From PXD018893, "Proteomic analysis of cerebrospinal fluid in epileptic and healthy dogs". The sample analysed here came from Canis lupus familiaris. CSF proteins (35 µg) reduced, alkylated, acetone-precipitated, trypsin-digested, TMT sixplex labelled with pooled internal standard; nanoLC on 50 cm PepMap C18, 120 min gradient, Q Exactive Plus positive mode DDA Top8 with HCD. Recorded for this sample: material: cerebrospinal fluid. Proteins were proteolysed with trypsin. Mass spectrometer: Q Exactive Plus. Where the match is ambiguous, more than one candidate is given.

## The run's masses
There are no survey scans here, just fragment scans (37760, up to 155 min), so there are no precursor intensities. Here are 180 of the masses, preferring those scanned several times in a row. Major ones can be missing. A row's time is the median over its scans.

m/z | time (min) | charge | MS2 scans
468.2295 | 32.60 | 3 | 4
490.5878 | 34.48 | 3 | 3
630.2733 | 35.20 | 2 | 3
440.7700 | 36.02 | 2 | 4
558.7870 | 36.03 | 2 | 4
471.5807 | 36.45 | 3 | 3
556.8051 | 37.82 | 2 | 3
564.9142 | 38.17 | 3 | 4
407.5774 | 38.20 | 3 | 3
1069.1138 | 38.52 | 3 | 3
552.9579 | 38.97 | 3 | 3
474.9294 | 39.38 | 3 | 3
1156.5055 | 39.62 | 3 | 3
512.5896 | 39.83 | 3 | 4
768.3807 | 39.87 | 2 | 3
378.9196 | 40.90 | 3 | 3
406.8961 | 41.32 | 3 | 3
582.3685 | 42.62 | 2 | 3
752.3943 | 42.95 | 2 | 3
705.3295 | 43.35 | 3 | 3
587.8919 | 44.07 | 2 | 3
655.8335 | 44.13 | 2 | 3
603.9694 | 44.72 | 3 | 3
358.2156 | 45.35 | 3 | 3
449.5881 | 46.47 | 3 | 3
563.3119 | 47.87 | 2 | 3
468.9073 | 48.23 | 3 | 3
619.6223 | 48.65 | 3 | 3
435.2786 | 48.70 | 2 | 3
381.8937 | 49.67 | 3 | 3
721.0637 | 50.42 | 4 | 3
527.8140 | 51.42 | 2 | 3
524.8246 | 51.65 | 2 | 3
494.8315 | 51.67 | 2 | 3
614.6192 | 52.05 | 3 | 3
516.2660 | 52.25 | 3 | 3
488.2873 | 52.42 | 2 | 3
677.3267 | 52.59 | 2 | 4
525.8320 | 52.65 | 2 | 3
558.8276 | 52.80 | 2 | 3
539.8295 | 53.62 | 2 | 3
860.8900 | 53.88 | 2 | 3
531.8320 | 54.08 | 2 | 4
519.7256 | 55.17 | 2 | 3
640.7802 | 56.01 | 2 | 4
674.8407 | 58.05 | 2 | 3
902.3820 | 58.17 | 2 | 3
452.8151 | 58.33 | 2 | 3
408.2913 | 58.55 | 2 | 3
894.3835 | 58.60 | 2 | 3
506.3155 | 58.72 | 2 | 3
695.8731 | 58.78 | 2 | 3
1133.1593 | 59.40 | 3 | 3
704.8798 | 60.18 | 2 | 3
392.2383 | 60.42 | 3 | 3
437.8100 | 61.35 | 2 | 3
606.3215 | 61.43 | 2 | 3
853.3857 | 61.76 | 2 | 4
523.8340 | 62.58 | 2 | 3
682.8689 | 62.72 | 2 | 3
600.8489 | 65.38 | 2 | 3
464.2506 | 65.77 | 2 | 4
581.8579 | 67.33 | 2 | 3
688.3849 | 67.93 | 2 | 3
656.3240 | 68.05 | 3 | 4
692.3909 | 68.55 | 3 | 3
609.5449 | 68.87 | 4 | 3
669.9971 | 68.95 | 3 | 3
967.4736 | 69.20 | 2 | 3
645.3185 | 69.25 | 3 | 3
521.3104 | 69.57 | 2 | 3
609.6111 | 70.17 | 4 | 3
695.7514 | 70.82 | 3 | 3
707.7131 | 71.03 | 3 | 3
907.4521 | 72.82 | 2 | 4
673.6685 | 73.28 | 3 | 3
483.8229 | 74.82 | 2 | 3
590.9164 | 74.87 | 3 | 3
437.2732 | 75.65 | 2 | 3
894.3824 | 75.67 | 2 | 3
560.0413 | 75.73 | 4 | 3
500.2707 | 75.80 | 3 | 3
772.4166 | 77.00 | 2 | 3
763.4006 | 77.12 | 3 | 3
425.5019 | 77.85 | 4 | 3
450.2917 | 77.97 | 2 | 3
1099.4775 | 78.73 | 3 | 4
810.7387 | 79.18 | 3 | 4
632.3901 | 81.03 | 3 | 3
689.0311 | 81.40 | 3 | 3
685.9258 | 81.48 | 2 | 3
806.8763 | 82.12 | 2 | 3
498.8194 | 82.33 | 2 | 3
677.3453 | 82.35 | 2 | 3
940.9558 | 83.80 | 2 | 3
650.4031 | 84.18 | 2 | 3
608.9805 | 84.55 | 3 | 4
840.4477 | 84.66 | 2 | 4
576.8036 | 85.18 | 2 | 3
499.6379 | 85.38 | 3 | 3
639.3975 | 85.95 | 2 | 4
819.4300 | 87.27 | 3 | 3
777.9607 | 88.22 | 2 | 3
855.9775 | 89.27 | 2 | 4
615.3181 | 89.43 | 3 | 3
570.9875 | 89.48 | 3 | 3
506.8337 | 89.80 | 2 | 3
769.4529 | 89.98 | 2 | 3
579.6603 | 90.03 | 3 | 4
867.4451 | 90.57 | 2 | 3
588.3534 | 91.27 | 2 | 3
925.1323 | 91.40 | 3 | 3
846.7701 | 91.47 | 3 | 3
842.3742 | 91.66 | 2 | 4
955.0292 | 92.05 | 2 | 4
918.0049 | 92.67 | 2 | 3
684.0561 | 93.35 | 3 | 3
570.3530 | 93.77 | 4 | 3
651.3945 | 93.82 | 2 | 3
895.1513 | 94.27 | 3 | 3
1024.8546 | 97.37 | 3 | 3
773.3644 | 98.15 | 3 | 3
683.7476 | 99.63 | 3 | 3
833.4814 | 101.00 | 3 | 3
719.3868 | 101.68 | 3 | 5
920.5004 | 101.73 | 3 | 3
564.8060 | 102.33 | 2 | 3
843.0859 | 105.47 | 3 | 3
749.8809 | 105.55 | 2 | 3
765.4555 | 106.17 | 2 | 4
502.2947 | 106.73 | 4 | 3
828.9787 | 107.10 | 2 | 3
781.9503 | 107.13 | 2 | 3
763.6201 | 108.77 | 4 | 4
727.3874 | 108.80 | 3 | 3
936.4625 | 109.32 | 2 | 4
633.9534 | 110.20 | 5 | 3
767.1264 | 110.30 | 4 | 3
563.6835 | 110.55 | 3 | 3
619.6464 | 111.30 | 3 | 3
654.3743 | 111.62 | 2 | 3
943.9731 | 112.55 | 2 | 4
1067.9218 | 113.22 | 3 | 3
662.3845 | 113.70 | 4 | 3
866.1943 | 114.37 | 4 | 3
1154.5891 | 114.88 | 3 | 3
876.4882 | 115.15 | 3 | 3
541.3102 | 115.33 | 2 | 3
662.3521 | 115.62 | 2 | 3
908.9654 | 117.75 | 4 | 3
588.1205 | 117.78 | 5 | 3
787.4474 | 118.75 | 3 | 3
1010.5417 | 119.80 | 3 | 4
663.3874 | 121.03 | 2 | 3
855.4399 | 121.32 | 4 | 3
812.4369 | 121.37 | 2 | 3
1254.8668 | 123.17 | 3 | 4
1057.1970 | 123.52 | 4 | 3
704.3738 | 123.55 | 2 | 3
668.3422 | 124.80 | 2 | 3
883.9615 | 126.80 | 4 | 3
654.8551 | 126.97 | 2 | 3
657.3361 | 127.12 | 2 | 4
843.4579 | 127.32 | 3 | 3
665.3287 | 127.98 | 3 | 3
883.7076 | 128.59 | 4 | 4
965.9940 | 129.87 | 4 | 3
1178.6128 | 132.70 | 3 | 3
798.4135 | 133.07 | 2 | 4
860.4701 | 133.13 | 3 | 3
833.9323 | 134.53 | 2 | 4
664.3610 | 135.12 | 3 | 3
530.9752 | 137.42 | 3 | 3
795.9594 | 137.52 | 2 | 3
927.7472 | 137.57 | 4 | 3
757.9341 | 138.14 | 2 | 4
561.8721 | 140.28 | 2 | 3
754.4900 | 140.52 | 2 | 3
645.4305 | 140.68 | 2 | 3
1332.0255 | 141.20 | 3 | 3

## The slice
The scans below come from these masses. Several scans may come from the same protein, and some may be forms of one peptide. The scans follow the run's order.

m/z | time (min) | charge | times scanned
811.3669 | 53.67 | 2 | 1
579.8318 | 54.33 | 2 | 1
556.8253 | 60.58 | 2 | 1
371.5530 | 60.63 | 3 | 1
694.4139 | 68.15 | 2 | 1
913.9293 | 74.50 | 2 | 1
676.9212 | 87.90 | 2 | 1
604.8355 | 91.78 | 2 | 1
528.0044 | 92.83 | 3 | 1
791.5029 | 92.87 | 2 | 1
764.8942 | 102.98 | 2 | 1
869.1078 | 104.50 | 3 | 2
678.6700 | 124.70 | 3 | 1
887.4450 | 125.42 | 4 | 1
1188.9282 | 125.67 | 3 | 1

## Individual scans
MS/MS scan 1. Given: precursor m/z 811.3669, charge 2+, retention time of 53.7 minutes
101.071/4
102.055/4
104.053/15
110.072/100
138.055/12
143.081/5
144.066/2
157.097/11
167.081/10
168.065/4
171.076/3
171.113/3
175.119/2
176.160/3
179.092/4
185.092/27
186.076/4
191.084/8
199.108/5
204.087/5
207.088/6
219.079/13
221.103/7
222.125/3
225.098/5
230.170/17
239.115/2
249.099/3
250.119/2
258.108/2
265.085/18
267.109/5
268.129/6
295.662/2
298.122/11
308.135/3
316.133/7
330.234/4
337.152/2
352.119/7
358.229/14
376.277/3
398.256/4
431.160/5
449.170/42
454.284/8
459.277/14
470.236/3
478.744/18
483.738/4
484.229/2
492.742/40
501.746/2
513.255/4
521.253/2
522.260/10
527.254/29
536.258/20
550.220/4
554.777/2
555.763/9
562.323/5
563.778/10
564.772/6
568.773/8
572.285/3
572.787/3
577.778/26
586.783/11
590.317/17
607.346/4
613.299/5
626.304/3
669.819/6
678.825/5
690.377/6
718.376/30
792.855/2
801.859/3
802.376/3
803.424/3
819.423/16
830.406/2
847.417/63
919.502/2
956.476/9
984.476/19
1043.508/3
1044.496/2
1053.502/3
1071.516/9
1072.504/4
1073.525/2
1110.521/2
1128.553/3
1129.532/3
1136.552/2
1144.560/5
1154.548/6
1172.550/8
What each peak is:
m/z 265.085: y2 +MD
m/z 352.119: y3 +S
m/z 449.170: y4 +P
m/z 550.220: y5 +T
m/z 358.229: b1 +(tmt)-Q
m/z 459.277: b2 +T
m/z 590.317: b3 +M
m/z 718.376: b4 +Q
m/z 847.417: b5 +E
m/z 984.476: b6 +H
m/z 492.742: b6²⁺
m/z 1071.516: b7 +S
m/z 536.258: b7²⁺
m/z 1172.550: b8 +T
m/z 586.783: b8²⁺
m/z 678.825: b10²⁺ +PS
m/z 431.160: y4-H2O
m/z 483.738: b6-H2O²⁺
m/z 484.229: b6-NH3²⁺
m/z 1053.502: b7-H2O
m/z 527.254: b7-H2O²⁺
m/z 1154.548: b8-H2O
m/z 577.778: b8-H2O²⁺
m/z 626.304: b9-H2O²⁺
m/z 669.819: b10-H2O²⁺
m/z 330.234: a1
m/z 562.323: a3
m/z 690.377: a4
m/z 819.423: a5
m/z 956.476: a6
m/z 1043.508: a7
m/z 1144.560: a8
m/z 801.859: prec-H2O²⁺
m/z 157.097: int PS-CO
m/z 167.081: int PS-H2O
m/z 171.113: int TP-CO
m/z 185.092: int PS
m/z 191.084: int SM-CO
m/z 199.108: int TP
m/z 207.088: int HS-H2O
m/z 219.079: int SM
m/z 225.098: int HS
m/z 239.115: int EH-CO
m/z 249.099: int EH-H2O
m/z 258.108: int QE
m/z 267.109: int EH
m/z 298.122: int PSM-H2O
m/z 316.133: int PSM
m/z 101.071: Imm-Q
m/z 102.055: Imm-E
m/z 104.053: Imm-M
m/z 110.072: Imm-H
m/z 230.170: whole tag
Best match: (tmt)-QTMQEHSTPSMD as its M+1 isotope [99%]

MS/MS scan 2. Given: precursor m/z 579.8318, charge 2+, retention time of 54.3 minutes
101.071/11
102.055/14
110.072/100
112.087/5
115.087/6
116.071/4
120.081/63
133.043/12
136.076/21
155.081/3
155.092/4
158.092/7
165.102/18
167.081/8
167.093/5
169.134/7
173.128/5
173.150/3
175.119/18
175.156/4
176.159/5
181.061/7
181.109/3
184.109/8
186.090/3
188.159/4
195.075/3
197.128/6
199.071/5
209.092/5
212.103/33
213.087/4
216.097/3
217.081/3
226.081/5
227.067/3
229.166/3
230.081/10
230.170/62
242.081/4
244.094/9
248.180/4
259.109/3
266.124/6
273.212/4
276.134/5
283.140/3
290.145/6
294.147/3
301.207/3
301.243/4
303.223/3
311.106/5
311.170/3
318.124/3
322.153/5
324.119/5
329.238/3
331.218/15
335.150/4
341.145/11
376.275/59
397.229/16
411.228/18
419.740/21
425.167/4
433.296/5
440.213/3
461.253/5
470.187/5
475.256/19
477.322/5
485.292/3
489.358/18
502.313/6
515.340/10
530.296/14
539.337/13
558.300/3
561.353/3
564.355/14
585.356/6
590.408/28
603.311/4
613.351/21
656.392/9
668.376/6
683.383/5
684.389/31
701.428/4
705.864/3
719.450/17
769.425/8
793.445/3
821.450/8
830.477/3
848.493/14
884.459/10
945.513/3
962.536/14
What each peak is:
m/z 376.275: y1 +K(tmt)
m/z 489.358: y2 +L
m/z 590.408: y3 +T
m/z 719.450: y4 +E
m/z 848.493: y5 +E
m/z 962.536: y6 +N
m/z 530.296: y7²⁺ +P
m/z 197.128: b2 +VP
m/z 311.170: b3 +N
m/z 440.213: b4 +E
m/z 830.477: y5-H2O
m/z 945.513: y6-NH3
m/z 294.147: b3-NH3
m/z 169.134: a2
m/z 102.055: Imm-E
m/z 230.170: whole tag
Best match: VPNEETLK(tmt) [99%]

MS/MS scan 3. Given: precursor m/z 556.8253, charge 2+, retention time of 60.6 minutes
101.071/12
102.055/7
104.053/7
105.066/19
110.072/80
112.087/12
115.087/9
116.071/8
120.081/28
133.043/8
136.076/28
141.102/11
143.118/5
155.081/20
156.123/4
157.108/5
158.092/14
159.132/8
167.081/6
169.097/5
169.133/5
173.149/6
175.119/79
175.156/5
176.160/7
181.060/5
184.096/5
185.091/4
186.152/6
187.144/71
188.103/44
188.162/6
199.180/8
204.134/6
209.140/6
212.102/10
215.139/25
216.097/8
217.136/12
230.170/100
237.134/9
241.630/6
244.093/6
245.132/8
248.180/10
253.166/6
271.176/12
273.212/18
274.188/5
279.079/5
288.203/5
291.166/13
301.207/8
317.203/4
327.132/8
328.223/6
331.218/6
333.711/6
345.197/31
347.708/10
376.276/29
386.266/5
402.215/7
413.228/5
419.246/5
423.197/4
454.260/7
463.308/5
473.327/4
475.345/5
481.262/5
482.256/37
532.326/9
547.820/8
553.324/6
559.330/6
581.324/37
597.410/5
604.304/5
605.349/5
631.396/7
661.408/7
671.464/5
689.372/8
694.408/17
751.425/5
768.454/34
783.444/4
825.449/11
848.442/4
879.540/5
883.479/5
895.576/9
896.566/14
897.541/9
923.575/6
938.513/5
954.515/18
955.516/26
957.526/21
What each peak is:
m/z 175.119: y1 +R
m/z 288.203: y2 +L
m/z 419.246: y3 +M
m/z 532.326: y4 +I
m/z 631.396: y5 +V
m/z 768.454: y6 +H
m/z 345.197: b1 +(tmt)-D
m/z 482.256: b2 +H
m/z 581.324: b3 +V
m/z 694.408: b4 +I
m/z 347.708: b4²⁺
m/z 825.449: b5 +M
m/z 413.228: b5²⁺
m/z 157.108: y1-H2O
m/z 158.092: y1-NH3
m/z 271.176: y2-NH3
m/z 402.215: y3-NH3
m/z 751.425: y6-NH3
m/z 317.203: a1
m/z 454.260: a2
m/z 553.324: a3
m/z 547.820: prec-H2O²⁺
m/z 481.262: int HVIM
m/z 104.053: Imm-M
m/z 110.072: Imm-H
m/z 112.087: Imm-R-NH3
m/z 230.170: whole tag
Best match: (tmt)-DHVIMLR [99%]

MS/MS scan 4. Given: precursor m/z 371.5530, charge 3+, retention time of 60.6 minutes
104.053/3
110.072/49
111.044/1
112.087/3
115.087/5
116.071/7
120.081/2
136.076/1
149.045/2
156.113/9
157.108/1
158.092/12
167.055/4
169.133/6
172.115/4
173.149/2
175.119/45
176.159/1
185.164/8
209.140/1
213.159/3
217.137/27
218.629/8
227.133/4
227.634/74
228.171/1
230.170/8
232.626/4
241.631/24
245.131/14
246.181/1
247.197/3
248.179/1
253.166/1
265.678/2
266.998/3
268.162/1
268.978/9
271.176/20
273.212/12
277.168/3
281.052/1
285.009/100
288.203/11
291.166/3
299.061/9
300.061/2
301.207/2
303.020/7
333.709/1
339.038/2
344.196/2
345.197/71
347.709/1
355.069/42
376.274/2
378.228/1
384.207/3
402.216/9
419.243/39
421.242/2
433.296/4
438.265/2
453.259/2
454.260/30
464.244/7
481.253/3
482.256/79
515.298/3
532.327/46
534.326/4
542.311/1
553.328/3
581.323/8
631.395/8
Same neutral mass as scan 3, at another charge and at about the same time. Recurring here: that scan's b2, b3, b4²⁺, y1, y2, y3, y4 and y5.
What each peak is:
m/z 175.119: y1 +R
m/z 288.203: y2 +L
m/z 419.243: y3 +M
m/z 532.327: y4 +I
m/z 631.395: y5 +V
m/z 345.197: b1 +(tmt)-D
m/z 482.256: b2 +H
m/z 241.631: b2²⁺
m/z 581.323: b3 +V
m/z 291.166: b3²⁺
m/z 347.709: b4²⁺ +I
m/z 157.108: y1-H2O
m/z 158.092: y1-NH3
m/z 271.176: y2-NH3
m/z 402.216: y3-NH3
m/z 515.298: y4-NH3
m/z 464.244: b2-H2O
m/z 232.626: b2-H2O²⁺
m/z 454.260: a2
m/z 553.328: a3
m/z 185.164: int VI-CO
m/z 213.159: int VI
m/z 217.137: int IM-CO
m/z 245.131: int IM
m/z 104.053: Imm-M
m/z 110.072: Imm-H
m/z 112.087: Imm-R-NH3
m/z 230.170: whole tag
Best match: (tmt)-DHVIMLR [99%]

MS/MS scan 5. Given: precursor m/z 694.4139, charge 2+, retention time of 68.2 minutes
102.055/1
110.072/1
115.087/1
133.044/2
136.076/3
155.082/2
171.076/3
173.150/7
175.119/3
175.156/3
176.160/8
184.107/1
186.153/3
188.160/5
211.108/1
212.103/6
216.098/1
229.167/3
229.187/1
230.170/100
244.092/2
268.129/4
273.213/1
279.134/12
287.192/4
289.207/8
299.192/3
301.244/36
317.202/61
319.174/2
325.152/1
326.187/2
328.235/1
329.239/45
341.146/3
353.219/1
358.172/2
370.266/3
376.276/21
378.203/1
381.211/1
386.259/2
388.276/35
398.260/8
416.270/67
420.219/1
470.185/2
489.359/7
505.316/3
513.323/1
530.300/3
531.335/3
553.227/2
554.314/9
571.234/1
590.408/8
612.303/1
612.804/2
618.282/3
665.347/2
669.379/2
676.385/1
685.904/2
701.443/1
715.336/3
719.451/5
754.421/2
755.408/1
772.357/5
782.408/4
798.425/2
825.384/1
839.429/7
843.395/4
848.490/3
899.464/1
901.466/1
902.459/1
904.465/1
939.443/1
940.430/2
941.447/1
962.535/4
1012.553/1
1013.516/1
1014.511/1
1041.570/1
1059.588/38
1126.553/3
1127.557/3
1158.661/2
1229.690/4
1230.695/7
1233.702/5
Against scan 2, this peptide measures about 229.16 Da heavier. The peaks in common include scan 2's y1, y2, y3, y4, y5, y6 and y7²⁺. Moved by the same mass: that scan's b4 to 669.379.
What each peak is:
m/z 376.276: y1 +K(tmt)
m/z 489.359: y2 +L
m/z 590.408: y3 +T
m/z 719.451: y4 +E
m/z 848.490: y5 +E
m/z 962.535: y6 +N
m/z 1059.588: y7 +P
m/z 530.300: y7²⁺
m/z 329.239: b1 +(tmt)-V
m/z 669.379: b4 +PNE
m/z 798.425: b5 +E
m/z 899.464: b6 +T
m/z 1012.553: b7 +L
m/z 701.443: y4-H2O
m/z 1041.570: y7-H2O
m/z 301.244: a1
m/z 685.904: prec-NH3²⁺
m/z 341.146: int PNE
m/z 470.185: int PNEE
m/z 571.234: int PNEET
m/z 102.055: Imm-E
m/z 230.170: whole tag
Best match: (tmt)-VPNEETLK(tmt) [99%]

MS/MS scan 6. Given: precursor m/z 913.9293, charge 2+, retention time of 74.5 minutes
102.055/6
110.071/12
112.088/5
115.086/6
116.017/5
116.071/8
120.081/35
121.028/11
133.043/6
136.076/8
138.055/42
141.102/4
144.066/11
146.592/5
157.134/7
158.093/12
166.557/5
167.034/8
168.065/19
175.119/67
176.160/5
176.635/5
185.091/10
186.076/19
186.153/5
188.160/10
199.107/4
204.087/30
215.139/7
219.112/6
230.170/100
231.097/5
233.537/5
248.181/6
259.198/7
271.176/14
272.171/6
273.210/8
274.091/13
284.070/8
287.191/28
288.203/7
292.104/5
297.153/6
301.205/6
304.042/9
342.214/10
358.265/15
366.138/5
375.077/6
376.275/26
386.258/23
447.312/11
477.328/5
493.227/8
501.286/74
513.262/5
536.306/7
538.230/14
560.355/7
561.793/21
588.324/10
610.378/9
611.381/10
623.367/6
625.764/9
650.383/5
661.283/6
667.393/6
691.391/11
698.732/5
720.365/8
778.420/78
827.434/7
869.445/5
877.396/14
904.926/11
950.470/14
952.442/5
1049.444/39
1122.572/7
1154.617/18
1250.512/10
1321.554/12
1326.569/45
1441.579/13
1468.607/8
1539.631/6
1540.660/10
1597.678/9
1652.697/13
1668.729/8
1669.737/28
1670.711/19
What each peak is:
m/z 175.119: y1 +R
m/z 288.203: y2 +L
m/z 691.391: y7
m/z 778.420: y8 +S
m/z 950.470: y10 +GD
m/z 1326.569: y13 +SC(cam)E
m/z 1441.579: y14 +D
m/z 1540.660: y15 +V
m/z 287.191: b1 +(tmt)-G
m/z 386.258: b2 +V
m/z 501.286: b3 +D
m/z 588.324: b4 +S
m/z 877.396: b6 +C(cam)E
m/z 1049.444: b8 +GD
m/z 1250.512: b11 +SGG
m/z 1321.554: b12 +A
m/z 1468.607: b13 +F
m/z 1539.631: b14 +A
m/z 158.093: y1-NH3
m/z 271.176: y2-NH3
m/z 342.214: y3-NH3
m/z 259.198: a1
m/z 358.265: a2
m/z 904.926: prec-H2O²⁺
m/z 219.112: int AF
m/z 102.055: Imm-E
m/z 112.088: Imm-R-NH3
m/z 120.081: Imm-F
m/z 133.043: Imm-C(cam)
m/z 230.170: whole tag
Best match: (tmt)-GVDSC(cam)EGDSGGAFALR [99%]

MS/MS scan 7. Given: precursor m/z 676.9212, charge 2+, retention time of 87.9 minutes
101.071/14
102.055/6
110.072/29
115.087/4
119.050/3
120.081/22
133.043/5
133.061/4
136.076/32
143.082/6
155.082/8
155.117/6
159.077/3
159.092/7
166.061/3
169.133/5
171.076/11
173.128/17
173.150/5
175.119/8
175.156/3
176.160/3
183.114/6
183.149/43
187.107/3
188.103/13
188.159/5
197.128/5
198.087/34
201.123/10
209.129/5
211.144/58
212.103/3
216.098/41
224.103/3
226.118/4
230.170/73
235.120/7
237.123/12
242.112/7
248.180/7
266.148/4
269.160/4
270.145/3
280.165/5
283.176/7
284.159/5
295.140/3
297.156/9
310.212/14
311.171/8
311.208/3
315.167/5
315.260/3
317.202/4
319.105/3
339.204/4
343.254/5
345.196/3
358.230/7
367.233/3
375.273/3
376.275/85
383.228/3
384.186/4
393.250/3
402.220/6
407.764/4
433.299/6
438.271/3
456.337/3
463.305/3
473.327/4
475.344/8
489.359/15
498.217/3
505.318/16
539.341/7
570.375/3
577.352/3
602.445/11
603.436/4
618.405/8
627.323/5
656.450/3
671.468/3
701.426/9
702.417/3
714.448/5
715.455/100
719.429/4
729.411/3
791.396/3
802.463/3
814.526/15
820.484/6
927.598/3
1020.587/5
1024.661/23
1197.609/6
What each peak is:
m/z 376.275: y1 +K(tmt)
m/z 505.318: y2 +E
m/z 618.405: y3 +L
m/z 715.455: y4 +P
m/z 814.526: y5 +V
m/z 407.764: y5²⁺
m/z 927.598: y6 +I
m/z 1024.661: y7 +P
m/z 216.098: b3 +GAS
m/z 198.087: b3-H2O
m/z 311.171: b4-H2O
m/z 101.071: a2
m/z 188.103: a3
m/z 310.212: int PIV
m/z 102.055: Imm-E
m/z 230.170: whole tag
Best match: GASLPIVPLEK(tmt) [99%]

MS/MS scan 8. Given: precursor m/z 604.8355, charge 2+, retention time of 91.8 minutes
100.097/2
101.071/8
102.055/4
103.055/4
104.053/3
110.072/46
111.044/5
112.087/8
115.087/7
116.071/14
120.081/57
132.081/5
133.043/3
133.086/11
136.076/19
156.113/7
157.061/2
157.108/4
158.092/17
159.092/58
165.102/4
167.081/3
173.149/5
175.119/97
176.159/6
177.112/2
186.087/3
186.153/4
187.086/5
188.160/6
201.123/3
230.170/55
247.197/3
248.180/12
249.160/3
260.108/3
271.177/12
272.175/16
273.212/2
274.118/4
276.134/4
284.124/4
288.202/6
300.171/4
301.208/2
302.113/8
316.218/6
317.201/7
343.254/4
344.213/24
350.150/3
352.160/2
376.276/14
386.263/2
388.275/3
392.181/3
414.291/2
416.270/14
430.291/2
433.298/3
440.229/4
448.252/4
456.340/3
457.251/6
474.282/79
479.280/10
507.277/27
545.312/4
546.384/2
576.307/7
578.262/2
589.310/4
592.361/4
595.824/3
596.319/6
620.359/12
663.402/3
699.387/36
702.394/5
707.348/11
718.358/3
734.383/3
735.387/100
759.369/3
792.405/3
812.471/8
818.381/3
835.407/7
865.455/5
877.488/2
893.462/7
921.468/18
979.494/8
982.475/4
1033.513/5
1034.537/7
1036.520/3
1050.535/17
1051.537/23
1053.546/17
What each peak is:
m/z 175.119: y1 +R
m/z 288.202: y2 +I
m/z 474.282: y3 +W
m/z 589.310: y4 +D
m/z 702.394: y5 +I
m/z 865.455: y6 +Y
m/z 344.213: b1 +(tmt)-N
m/z 507.277: b2 +Y
m/z 620.359: b3 +I
m/z 735.387: b4 +D
m/z 921.468: b5 +W
m/z 157.108: y1-H2O
m/z 158.092: y1-NH3
m/z 271.177: y2-NH3
m/z 457.251: y3-NH3
m/z 718.358: b4-NH3
m/z 316.218: a1
m/z 479.280: a2
m/z 592.361: a3
m/z 595.824: prec-H2O²⁺
m/z 596.319: prec-NH3²⁺
m/z 272.175: int WI-CO
m/z 274.118: int DW-CO
m/z 300.171: int WI
m/z 302.113: int DW
m/z 392.181: int YID
m/z 578.262: int YIDW
m/z 112.087: Imm-R-NH3
m/z 136.076: Imm-Y
m/z 159.092: Imm-W
m/z 230.170: whole tag
Best match: (tmt)-NYIDWIR [99%]

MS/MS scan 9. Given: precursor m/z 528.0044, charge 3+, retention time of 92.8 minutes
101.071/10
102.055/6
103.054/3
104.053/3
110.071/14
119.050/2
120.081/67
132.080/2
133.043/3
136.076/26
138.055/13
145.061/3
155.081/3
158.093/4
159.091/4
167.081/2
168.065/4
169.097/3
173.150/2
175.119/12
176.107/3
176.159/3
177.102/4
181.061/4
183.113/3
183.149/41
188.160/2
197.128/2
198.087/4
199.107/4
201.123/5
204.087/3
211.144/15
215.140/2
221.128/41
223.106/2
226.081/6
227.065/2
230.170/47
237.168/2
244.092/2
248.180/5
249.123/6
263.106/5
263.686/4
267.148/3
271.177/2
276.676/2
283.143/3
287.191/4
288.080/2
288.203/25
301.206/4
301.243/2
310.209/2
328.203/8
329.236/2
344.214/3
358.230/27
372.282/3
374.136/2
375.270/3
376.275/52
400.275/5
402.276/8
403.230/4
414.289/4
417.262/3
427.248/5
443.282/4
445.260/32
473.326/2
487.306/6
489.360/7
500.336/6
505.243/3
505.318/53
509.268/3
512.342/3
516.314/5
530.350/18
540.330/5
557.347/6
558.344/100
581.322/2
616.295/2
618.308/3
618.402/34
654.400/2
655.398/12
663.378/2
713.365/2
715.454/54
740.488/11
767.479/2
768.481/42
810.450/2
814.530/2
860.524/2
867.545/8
Relative to scan 7, the neutral mass is about 229.16 Da heavier. Recurring here: scan 7's y1, y2, y3, y4 and y5. Shifted by that mass: scan 7's b3 to 445.260.
What each peak is:
m/z 376.275: y1 +K(tmt)
m/z 505.318: y2 +E
m/z 618.402: y3 +L
m/z 715.454: y4 +P
m/z 814.530: y5 +V
m/z 287.191: b1 +(tmt)-G
m/z 358.230: b2 +A
m/z 445.260: b3 +S
m/z 558.344: b4 +L
m/z 655.398: b5 +P
m/z 768.481: b6 +I
m/z 867.545: b7 +V
m/z 487.306: y2-H2O
m/z 427.248: b3-H2O
m/z 540.330: b4-H2O
m/z 417.262: a3
m/z 530.350: a4
m/z 740.488: a6
m/z 183.113: int SL-H2O
m/z 183.149: int LP-CO
m/z 197.128: int VP
m/z 201.123: int SL
m/z 211.144: int LP
m/z 102.055: Imm-E
m/z 230.170: whole tag
Best match: (tmt)-GASLPIVPLEK(tmt) [99%]

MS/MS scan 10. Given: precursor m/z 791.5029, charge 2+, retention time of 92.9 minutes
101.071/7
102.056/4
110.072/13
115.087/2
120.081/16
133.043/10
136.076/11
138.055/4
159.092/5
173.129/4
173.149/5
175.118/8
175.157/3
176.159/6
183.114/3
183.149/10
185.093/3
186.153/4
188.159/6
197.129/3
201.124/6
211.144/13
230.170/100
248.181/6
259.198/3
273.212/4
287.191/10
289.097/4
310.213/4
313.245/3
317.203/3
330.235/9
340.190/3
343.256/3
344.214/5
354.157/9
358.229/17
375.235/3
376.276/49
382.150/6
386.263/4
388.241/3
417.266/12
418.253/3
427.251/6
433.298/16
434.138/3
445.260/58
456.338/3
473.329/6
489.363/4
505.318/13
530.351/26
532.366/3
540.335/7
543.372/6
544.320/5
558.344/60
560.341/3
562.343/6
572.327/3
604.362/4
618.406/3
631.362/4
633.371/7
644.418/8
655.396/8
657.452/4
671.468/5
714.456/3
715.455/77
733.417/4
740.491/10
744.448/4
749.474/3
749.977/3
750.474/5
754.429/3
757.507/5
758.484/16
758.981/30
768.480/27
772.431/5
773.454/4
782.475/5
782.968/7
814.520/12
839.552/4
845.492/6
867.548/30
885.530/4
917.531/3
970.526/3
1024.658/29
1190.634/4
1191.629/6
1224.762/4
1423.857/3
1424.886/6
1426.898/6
The same neutral mass as scan 9, at another charge and at about the same time. The peaks in common include that scan's b5, b6, b7, y1, y2, y3, y4 and y5.
What each peak is:
m/z 376.276: y1 +K(tmt)
m/z 505.318: y2 +E
m/z 618.406: y3 +L
m/z 715.455: y4 +P
m/z 814.520: y5 +V
m/z 1024.658: y7 +PI
m/z 287.191: b1 +(tmt)-G
m/z 358.229: b2 +A
m/z 445.260: b3 +S
m/z 558.344: b4 +L
m/z 655.396: b5 +P
m/z 768.480: b6 +I
m/z 867.548: b7 +V
m/z 427.251: b3-H2O
m/z 540.335: b4-H2O
m/z 750.474: b6-H2O
m/z 259.198: a1
m/z 330.235: a2
m/z 417.266: a3
m/z 530.351: a4
m/z 740.491: a6
m/z 839.552: a7
m/z 173.129: int SL-CO
m/z 183.114: int SL-H2O
m/z 183.149: int LP-CO
m/z 197.129: int VP
m/z 201.124: int SL
m/z 211.144: int LP
m/z 310.213: int PIV
m/z 102.056: Imm-E
m/z 230.170: whole tag
Best match: (tmt)-GASLPIVPLEK(tmt) [99%]
Likely co-fragmented peptide: (tmt)-LLSTLC(cam)SADVC(cam)QC(cam)AEGK(tmt), 3+, precursor 790.73. Ions: y2 433.298, b2 456.338, b3 543.372, y3 562.343, b4 644.418, b5 757.507, b6 917.531, b9 1190.634

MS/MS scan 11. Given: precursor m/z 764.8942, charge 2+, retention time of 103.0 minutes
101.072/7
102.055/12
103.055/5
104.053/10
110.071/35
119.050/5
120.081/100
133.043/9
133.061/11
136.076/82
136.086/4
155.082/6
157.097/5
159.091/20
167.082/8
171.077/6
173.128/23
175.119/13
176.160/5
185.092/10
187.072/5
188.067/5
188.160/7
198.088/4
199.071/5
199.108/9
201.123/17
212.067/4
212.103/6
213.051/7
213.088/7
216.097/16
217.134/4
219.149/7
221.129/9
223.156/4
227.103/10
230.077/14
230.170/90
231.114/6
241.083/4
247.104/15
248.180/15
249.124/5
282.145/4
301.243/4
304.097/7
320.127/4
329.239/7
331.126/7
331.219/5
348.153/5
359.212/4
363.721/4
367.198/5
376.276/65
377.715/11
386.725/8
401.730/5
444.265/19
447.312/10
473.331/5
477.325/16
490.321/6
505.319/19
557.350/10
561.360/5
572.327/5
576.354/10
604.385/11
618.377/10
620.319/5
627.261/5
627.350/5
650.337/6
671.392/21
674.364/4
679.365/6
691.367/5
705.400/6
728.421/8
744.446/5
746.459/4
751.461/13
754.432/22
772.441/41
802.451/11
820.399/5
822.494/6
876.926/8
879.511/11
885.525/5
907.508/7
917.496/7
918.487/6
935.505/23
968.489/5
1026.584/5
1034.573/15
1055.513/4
What each peak is:
m/z 133.061: y1 +N
m/z 247.104: y2 +N
m/z 348.153: y3 +T
m/z 329.239: b1 +(tmt)-V
m/z 444.265: b2 +D
m/z 557.350: b3 +I
m/z 671.392: b4 +N
m/z 772.441: b5 +T
m/z 935.505: b6 +Y
m/z 1034.573: b7 +V
m/z 230.077: y2-NH3
m/z 331.126: y3-NH3
m/z 754.432: b5-H2O
m/z 917.496: b6-H2O
m/z 301.243: a1
m/z 744.446: a5
m/z 907.508: a6
m/z 120.081: Imm-F
m/z 136.076: Imm-Y
m/z 230.170: whole tag
Best match: (tmt)-VDINTYVFTNN [99%]

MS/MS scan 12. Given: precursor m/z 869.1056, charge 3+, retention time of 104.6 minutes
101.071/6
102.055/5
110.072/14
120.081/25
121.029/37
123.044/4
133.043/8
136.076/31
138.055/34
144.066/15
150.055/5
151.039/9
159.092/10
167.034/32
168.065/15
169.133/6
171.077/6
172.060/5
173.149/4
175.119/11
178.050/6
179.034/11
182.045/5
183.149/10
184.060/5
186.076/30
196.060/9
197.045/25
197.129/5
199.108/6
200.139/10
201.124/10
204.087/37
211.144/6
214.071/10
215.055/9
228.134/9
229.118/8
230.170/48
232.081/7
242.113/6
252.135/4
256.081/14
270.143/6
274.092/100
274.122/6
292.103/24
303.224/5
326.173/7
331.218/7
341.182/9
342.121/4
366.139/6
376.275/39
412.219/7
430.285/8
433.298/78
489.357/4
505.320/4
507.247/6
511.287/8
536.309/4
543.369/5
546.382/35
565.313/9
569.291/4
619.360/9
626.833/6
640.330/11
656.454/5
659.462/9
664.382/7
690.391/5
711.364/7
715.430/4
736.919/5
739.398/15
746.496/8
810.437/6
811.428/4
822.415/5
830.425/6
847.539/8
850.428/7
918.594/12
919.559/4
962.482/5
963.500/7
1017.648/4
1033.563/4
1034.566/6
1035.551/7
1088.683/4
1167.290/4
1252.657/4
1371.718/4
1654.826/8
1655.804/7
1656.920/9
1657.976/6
What each peak is:
m/z 376.275: y1 +K(tmt)
m/z 505.320: y2 +E
m/z 619.360: y4 +GG
m/z 690.391: y5 +A
m/z 850.428: y6 +C(cam)
m/z 963.500: y7 +I
m/z 1035.551: b7
m/z 102.055: Imm-E
m/z 120.081: Imm-F
m/z 133.043: Imm-C(cam)
m/z 136.076: Imm-Y
m/z 230.170: whole tag
Best match: (tmt)-VDIN(deam)TYVFTNNMIC(cam)AGGEK(tmt) [15%] / (tmt)-VDINTYVFTN(deam)NMIC(cam)AGGEK(tmt) [10%] / (tmt)-VDINTYVFTNN(deam)MIC(cam)AGGEK(tmt) [10%]

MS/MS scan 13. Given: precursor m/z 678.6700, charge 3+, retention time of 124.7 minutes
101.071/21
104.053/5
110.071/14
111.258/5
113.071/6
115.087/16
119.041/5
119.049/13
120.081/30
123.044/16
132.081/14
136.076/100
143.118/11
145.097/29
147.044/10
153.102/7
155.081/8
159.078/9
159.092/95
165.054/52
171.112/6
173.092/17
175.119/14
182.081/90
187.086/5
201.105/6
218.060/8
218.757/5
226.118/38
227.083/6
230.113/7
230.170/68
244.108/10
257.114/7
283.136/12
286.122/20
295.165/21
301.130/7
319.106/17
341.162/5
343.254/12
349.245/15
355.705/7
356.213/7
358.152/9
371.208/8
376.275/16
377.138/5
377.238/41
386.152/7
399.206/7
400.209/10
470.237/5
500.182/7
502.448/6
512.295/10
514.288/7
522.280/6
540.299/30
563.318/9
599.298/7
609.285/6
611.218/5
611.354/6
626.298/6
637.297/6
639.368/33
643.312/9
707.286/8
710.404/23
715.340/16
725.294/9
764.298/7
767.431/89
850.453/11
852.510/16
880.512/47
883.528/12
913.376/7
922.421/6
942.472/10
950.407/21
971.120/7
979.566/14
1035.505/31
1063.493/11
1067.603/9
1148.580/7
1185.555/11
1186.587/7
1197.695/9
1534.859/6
What each peak is:
m/z 182.081: y1 +Y
m/z 500.182: y4 +C(cam)GT
m/z 725.294: y6 +PQ
m/z 377.238: b1 +(tmt)-F
m/z 540.299: b2 +Y
m/z 639.368: b3 +V
m/z 710.404: b4 +A
m/z 767.431: b5 +G
m/z 880.512: b6 +L
m/z 979.566: b7 +V
m/z 611.218: y5-NH3
m/z 707.286: y6-H2O
m/z 764.298: y7-H2O
m/z 349.245: a1
m/z 143.118: int VA-CO
m/z 155.081: int GP
m/z 159.078: int GT
m/z 171.112: int VA
m/z 218.060: int C(cam)G
m/z 226.118: int PQ
m/z 244.108: int WG
m/z 319.106: int C(cam)GT
m/z 341.162: int WGP
m/z 386.152: int PQC(cam)
m/z 101.071: Imm-Q
m/z 120.081: Imm-F
m/z 136.076: Imm-Y
m/z 159.092: Imm-W
m/z 230.170: whole tag
Best match: (tmt)-FYVAGLVSWGPQC(cam)GTY [99%]

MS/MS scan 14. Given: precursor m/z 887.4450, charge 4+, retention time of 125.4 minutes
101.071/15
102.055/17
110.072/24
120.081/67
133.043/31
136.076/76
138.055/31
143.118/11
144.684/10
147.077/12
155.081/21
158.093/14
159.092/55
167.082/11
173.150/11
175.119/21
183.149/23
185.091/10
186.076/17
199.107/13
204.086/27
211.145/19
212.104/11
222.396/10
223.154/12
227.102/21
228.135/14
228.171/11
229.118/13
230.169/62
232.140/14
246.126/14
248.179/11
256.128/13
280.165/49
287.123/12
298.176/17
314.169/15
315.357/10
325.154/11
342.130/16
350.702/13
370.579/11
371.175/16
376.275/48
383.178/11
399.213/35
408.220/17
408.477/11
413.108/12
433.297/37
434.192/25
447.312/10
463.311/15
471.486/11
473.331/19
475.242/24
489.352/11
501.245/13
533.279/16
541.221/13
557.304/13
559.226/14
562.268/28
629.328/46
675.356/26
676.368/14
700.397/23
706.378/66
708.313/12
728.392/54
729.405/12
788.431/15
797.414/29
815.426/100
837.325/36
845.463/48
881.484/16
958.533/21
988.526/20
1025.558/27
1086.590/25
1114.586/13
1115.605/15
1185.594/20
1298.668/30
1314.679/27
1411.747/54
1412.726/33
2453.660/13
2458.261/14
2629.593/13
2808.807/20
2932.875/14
What each peak is:
m/z 175.119: y1 +R
m/z 232.140: y2 +G
m/z 475.242: y4 +GW
m/z 562.268: y5 +S
m/z 675.356: y6 +I
m/z 788.431: y7 +L
m/z 845.463: y8 +G
m/z 958.533: y9 +L
m/z 1086.590: y11 +GA
m/z 1314.679: y13 +PM
m/z 1411.747: y14 +P
m/z 706.378: y14²⁺
m/z 629.328: b4
m/z 728.392: b5 +V
m/z 815.426: b6 +S
m/z 1025.558: b8 +PI
m/z 1185.594: b9 +C(cam)
m/z 1298.668: b10 +L
m/z 158.093: y1-NH3
m/z 797.414: b6-H2O
m/z 700.397: a5
m/z 256.128: int PGT
m/z 280.165: int SPI-H2O
m/z 298.176: int SPI
m/z 371.175: int PIC(cam)
m/z 102.055: Imm-E
m/z 133.043: Imm-C(cam)
m/z 136.076: Imm-Y
m/z 159.092: Imm-W
m/z 230.169: whole tag
Best match: (tmt)-MGPNVSPIC(cam)LPGTSSEYDPPMGALGLISGWGR as its M+1 isotope [99%]

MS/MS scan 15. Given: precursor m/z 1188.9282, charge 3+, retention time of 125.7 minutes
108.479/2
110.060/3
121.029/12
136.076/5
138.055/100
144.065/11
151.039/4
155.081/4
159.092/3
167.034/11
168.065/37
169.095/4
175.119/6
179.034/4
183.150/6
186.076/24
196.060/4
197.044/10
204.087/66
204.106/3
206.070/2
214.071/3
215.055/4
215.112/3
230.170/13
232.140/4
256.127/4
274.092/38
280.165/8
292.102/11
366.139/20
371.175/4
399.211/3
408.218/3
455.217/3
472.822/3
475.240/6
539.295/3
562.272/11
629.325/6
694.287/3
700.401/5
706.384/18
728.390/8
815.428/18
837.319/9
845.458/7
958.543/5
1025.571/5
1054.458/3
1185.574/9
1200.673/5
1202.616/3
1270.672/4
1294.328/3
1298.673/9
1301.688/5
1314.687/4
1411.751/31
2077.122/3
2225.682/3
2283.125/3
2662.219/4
What each peak is:
m/z 175.119: y1 +R
m/z 232.140: y2 +G
m/z 475.240: y4 +GW
m/z 562.272: y5 +S
m/z 845.458: y8 +GLI
m/z 958.543: y9 +L
m/z 1314.687: y13
m/z 706.384: y14²⁺ +P
m/z 629.325: b4
m/z 728.390: b5 +V
m/z 815.428: b6 +S
m/z 1025.571: b8 +PI
m/z 1185.574: b9 +C(cam)
m/z 1298.673: b10 +L
m/z 215.112: y2-NH3
m/z 700.401: a5
m/z 371.175: int PIC(cam)
m/z 136.076: Imm-Y
m/z 159.092: Imm-W
m/z 230.170: whole tag
Best match: (tmt)-MGPNVSPIC(cam)LP(ox)GTSSEYDPPMGALGLISGWGR as its M+3 isotope [90%]

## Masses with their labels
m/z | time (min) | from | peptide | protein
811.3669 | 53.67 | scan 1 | (tmt)-QTMQEHSTPSMD as its M+1 isotope | C1S
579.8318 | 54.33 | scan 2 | VPNEETLK(tmt) | C1S
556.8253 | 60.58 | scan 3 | (tmt)-DHVIMLR | C1S
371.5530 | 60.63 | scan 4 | (tmt)-DHVIMLR | C1S
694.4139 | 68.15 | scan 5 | (tmt)-VPNEETLK(tmt) | C1S
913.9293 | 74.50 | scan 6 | (tmt)-GVDSC(cam)EGDSGGAFALR | C1S
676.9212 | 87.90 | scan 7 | GASLPIVPLEK(tmt) | C1S
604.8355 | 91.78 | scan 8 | (tmt)-NYIDWIR | C1S
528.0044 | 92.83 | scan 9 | (tmt)-GASLPIVPLEK(tmt) | C1S
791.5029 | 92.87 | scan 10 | (tmt)-GASLPIVPLEK(tmt) | C1S
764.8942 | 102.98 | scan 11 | (tmt)-VDINTYVFTNN | C1S
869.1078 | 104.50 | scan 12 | (tmt)-VDIN(deam)TYVFTNNMIC(cam)AGGEK(tmt) (only a guess) | C1S, if the peptide is right
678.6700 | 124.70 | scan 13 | (tmt)-FYVAGLVSWGPQC(cam)GTY | C1S
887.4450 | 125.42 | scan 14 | (tmt)-MGPNVSPIC(cam)LPGTSSEYDPPMGALGLISGWGR as its M+1 isotope | C1S
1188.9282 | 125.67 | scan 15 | (tmt)-MGPNVSPIC(cam)LP(ox)GTSSEYDPPMGALGLISGWGR as its M+3 isotope | C1S

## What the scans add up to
- Scans 1, 2, 3, 4, 5, 6, 7, 8, 9, 10, 11, 13, 14 and 15: 9 peptides of Complement C1s subcomponent (C1S, A0A8I3PUL5). These scans cover residues 548-579, 584-601, 612-622, 631-670 and 678-696 of its 696 residues. Scan 12 may belong here too.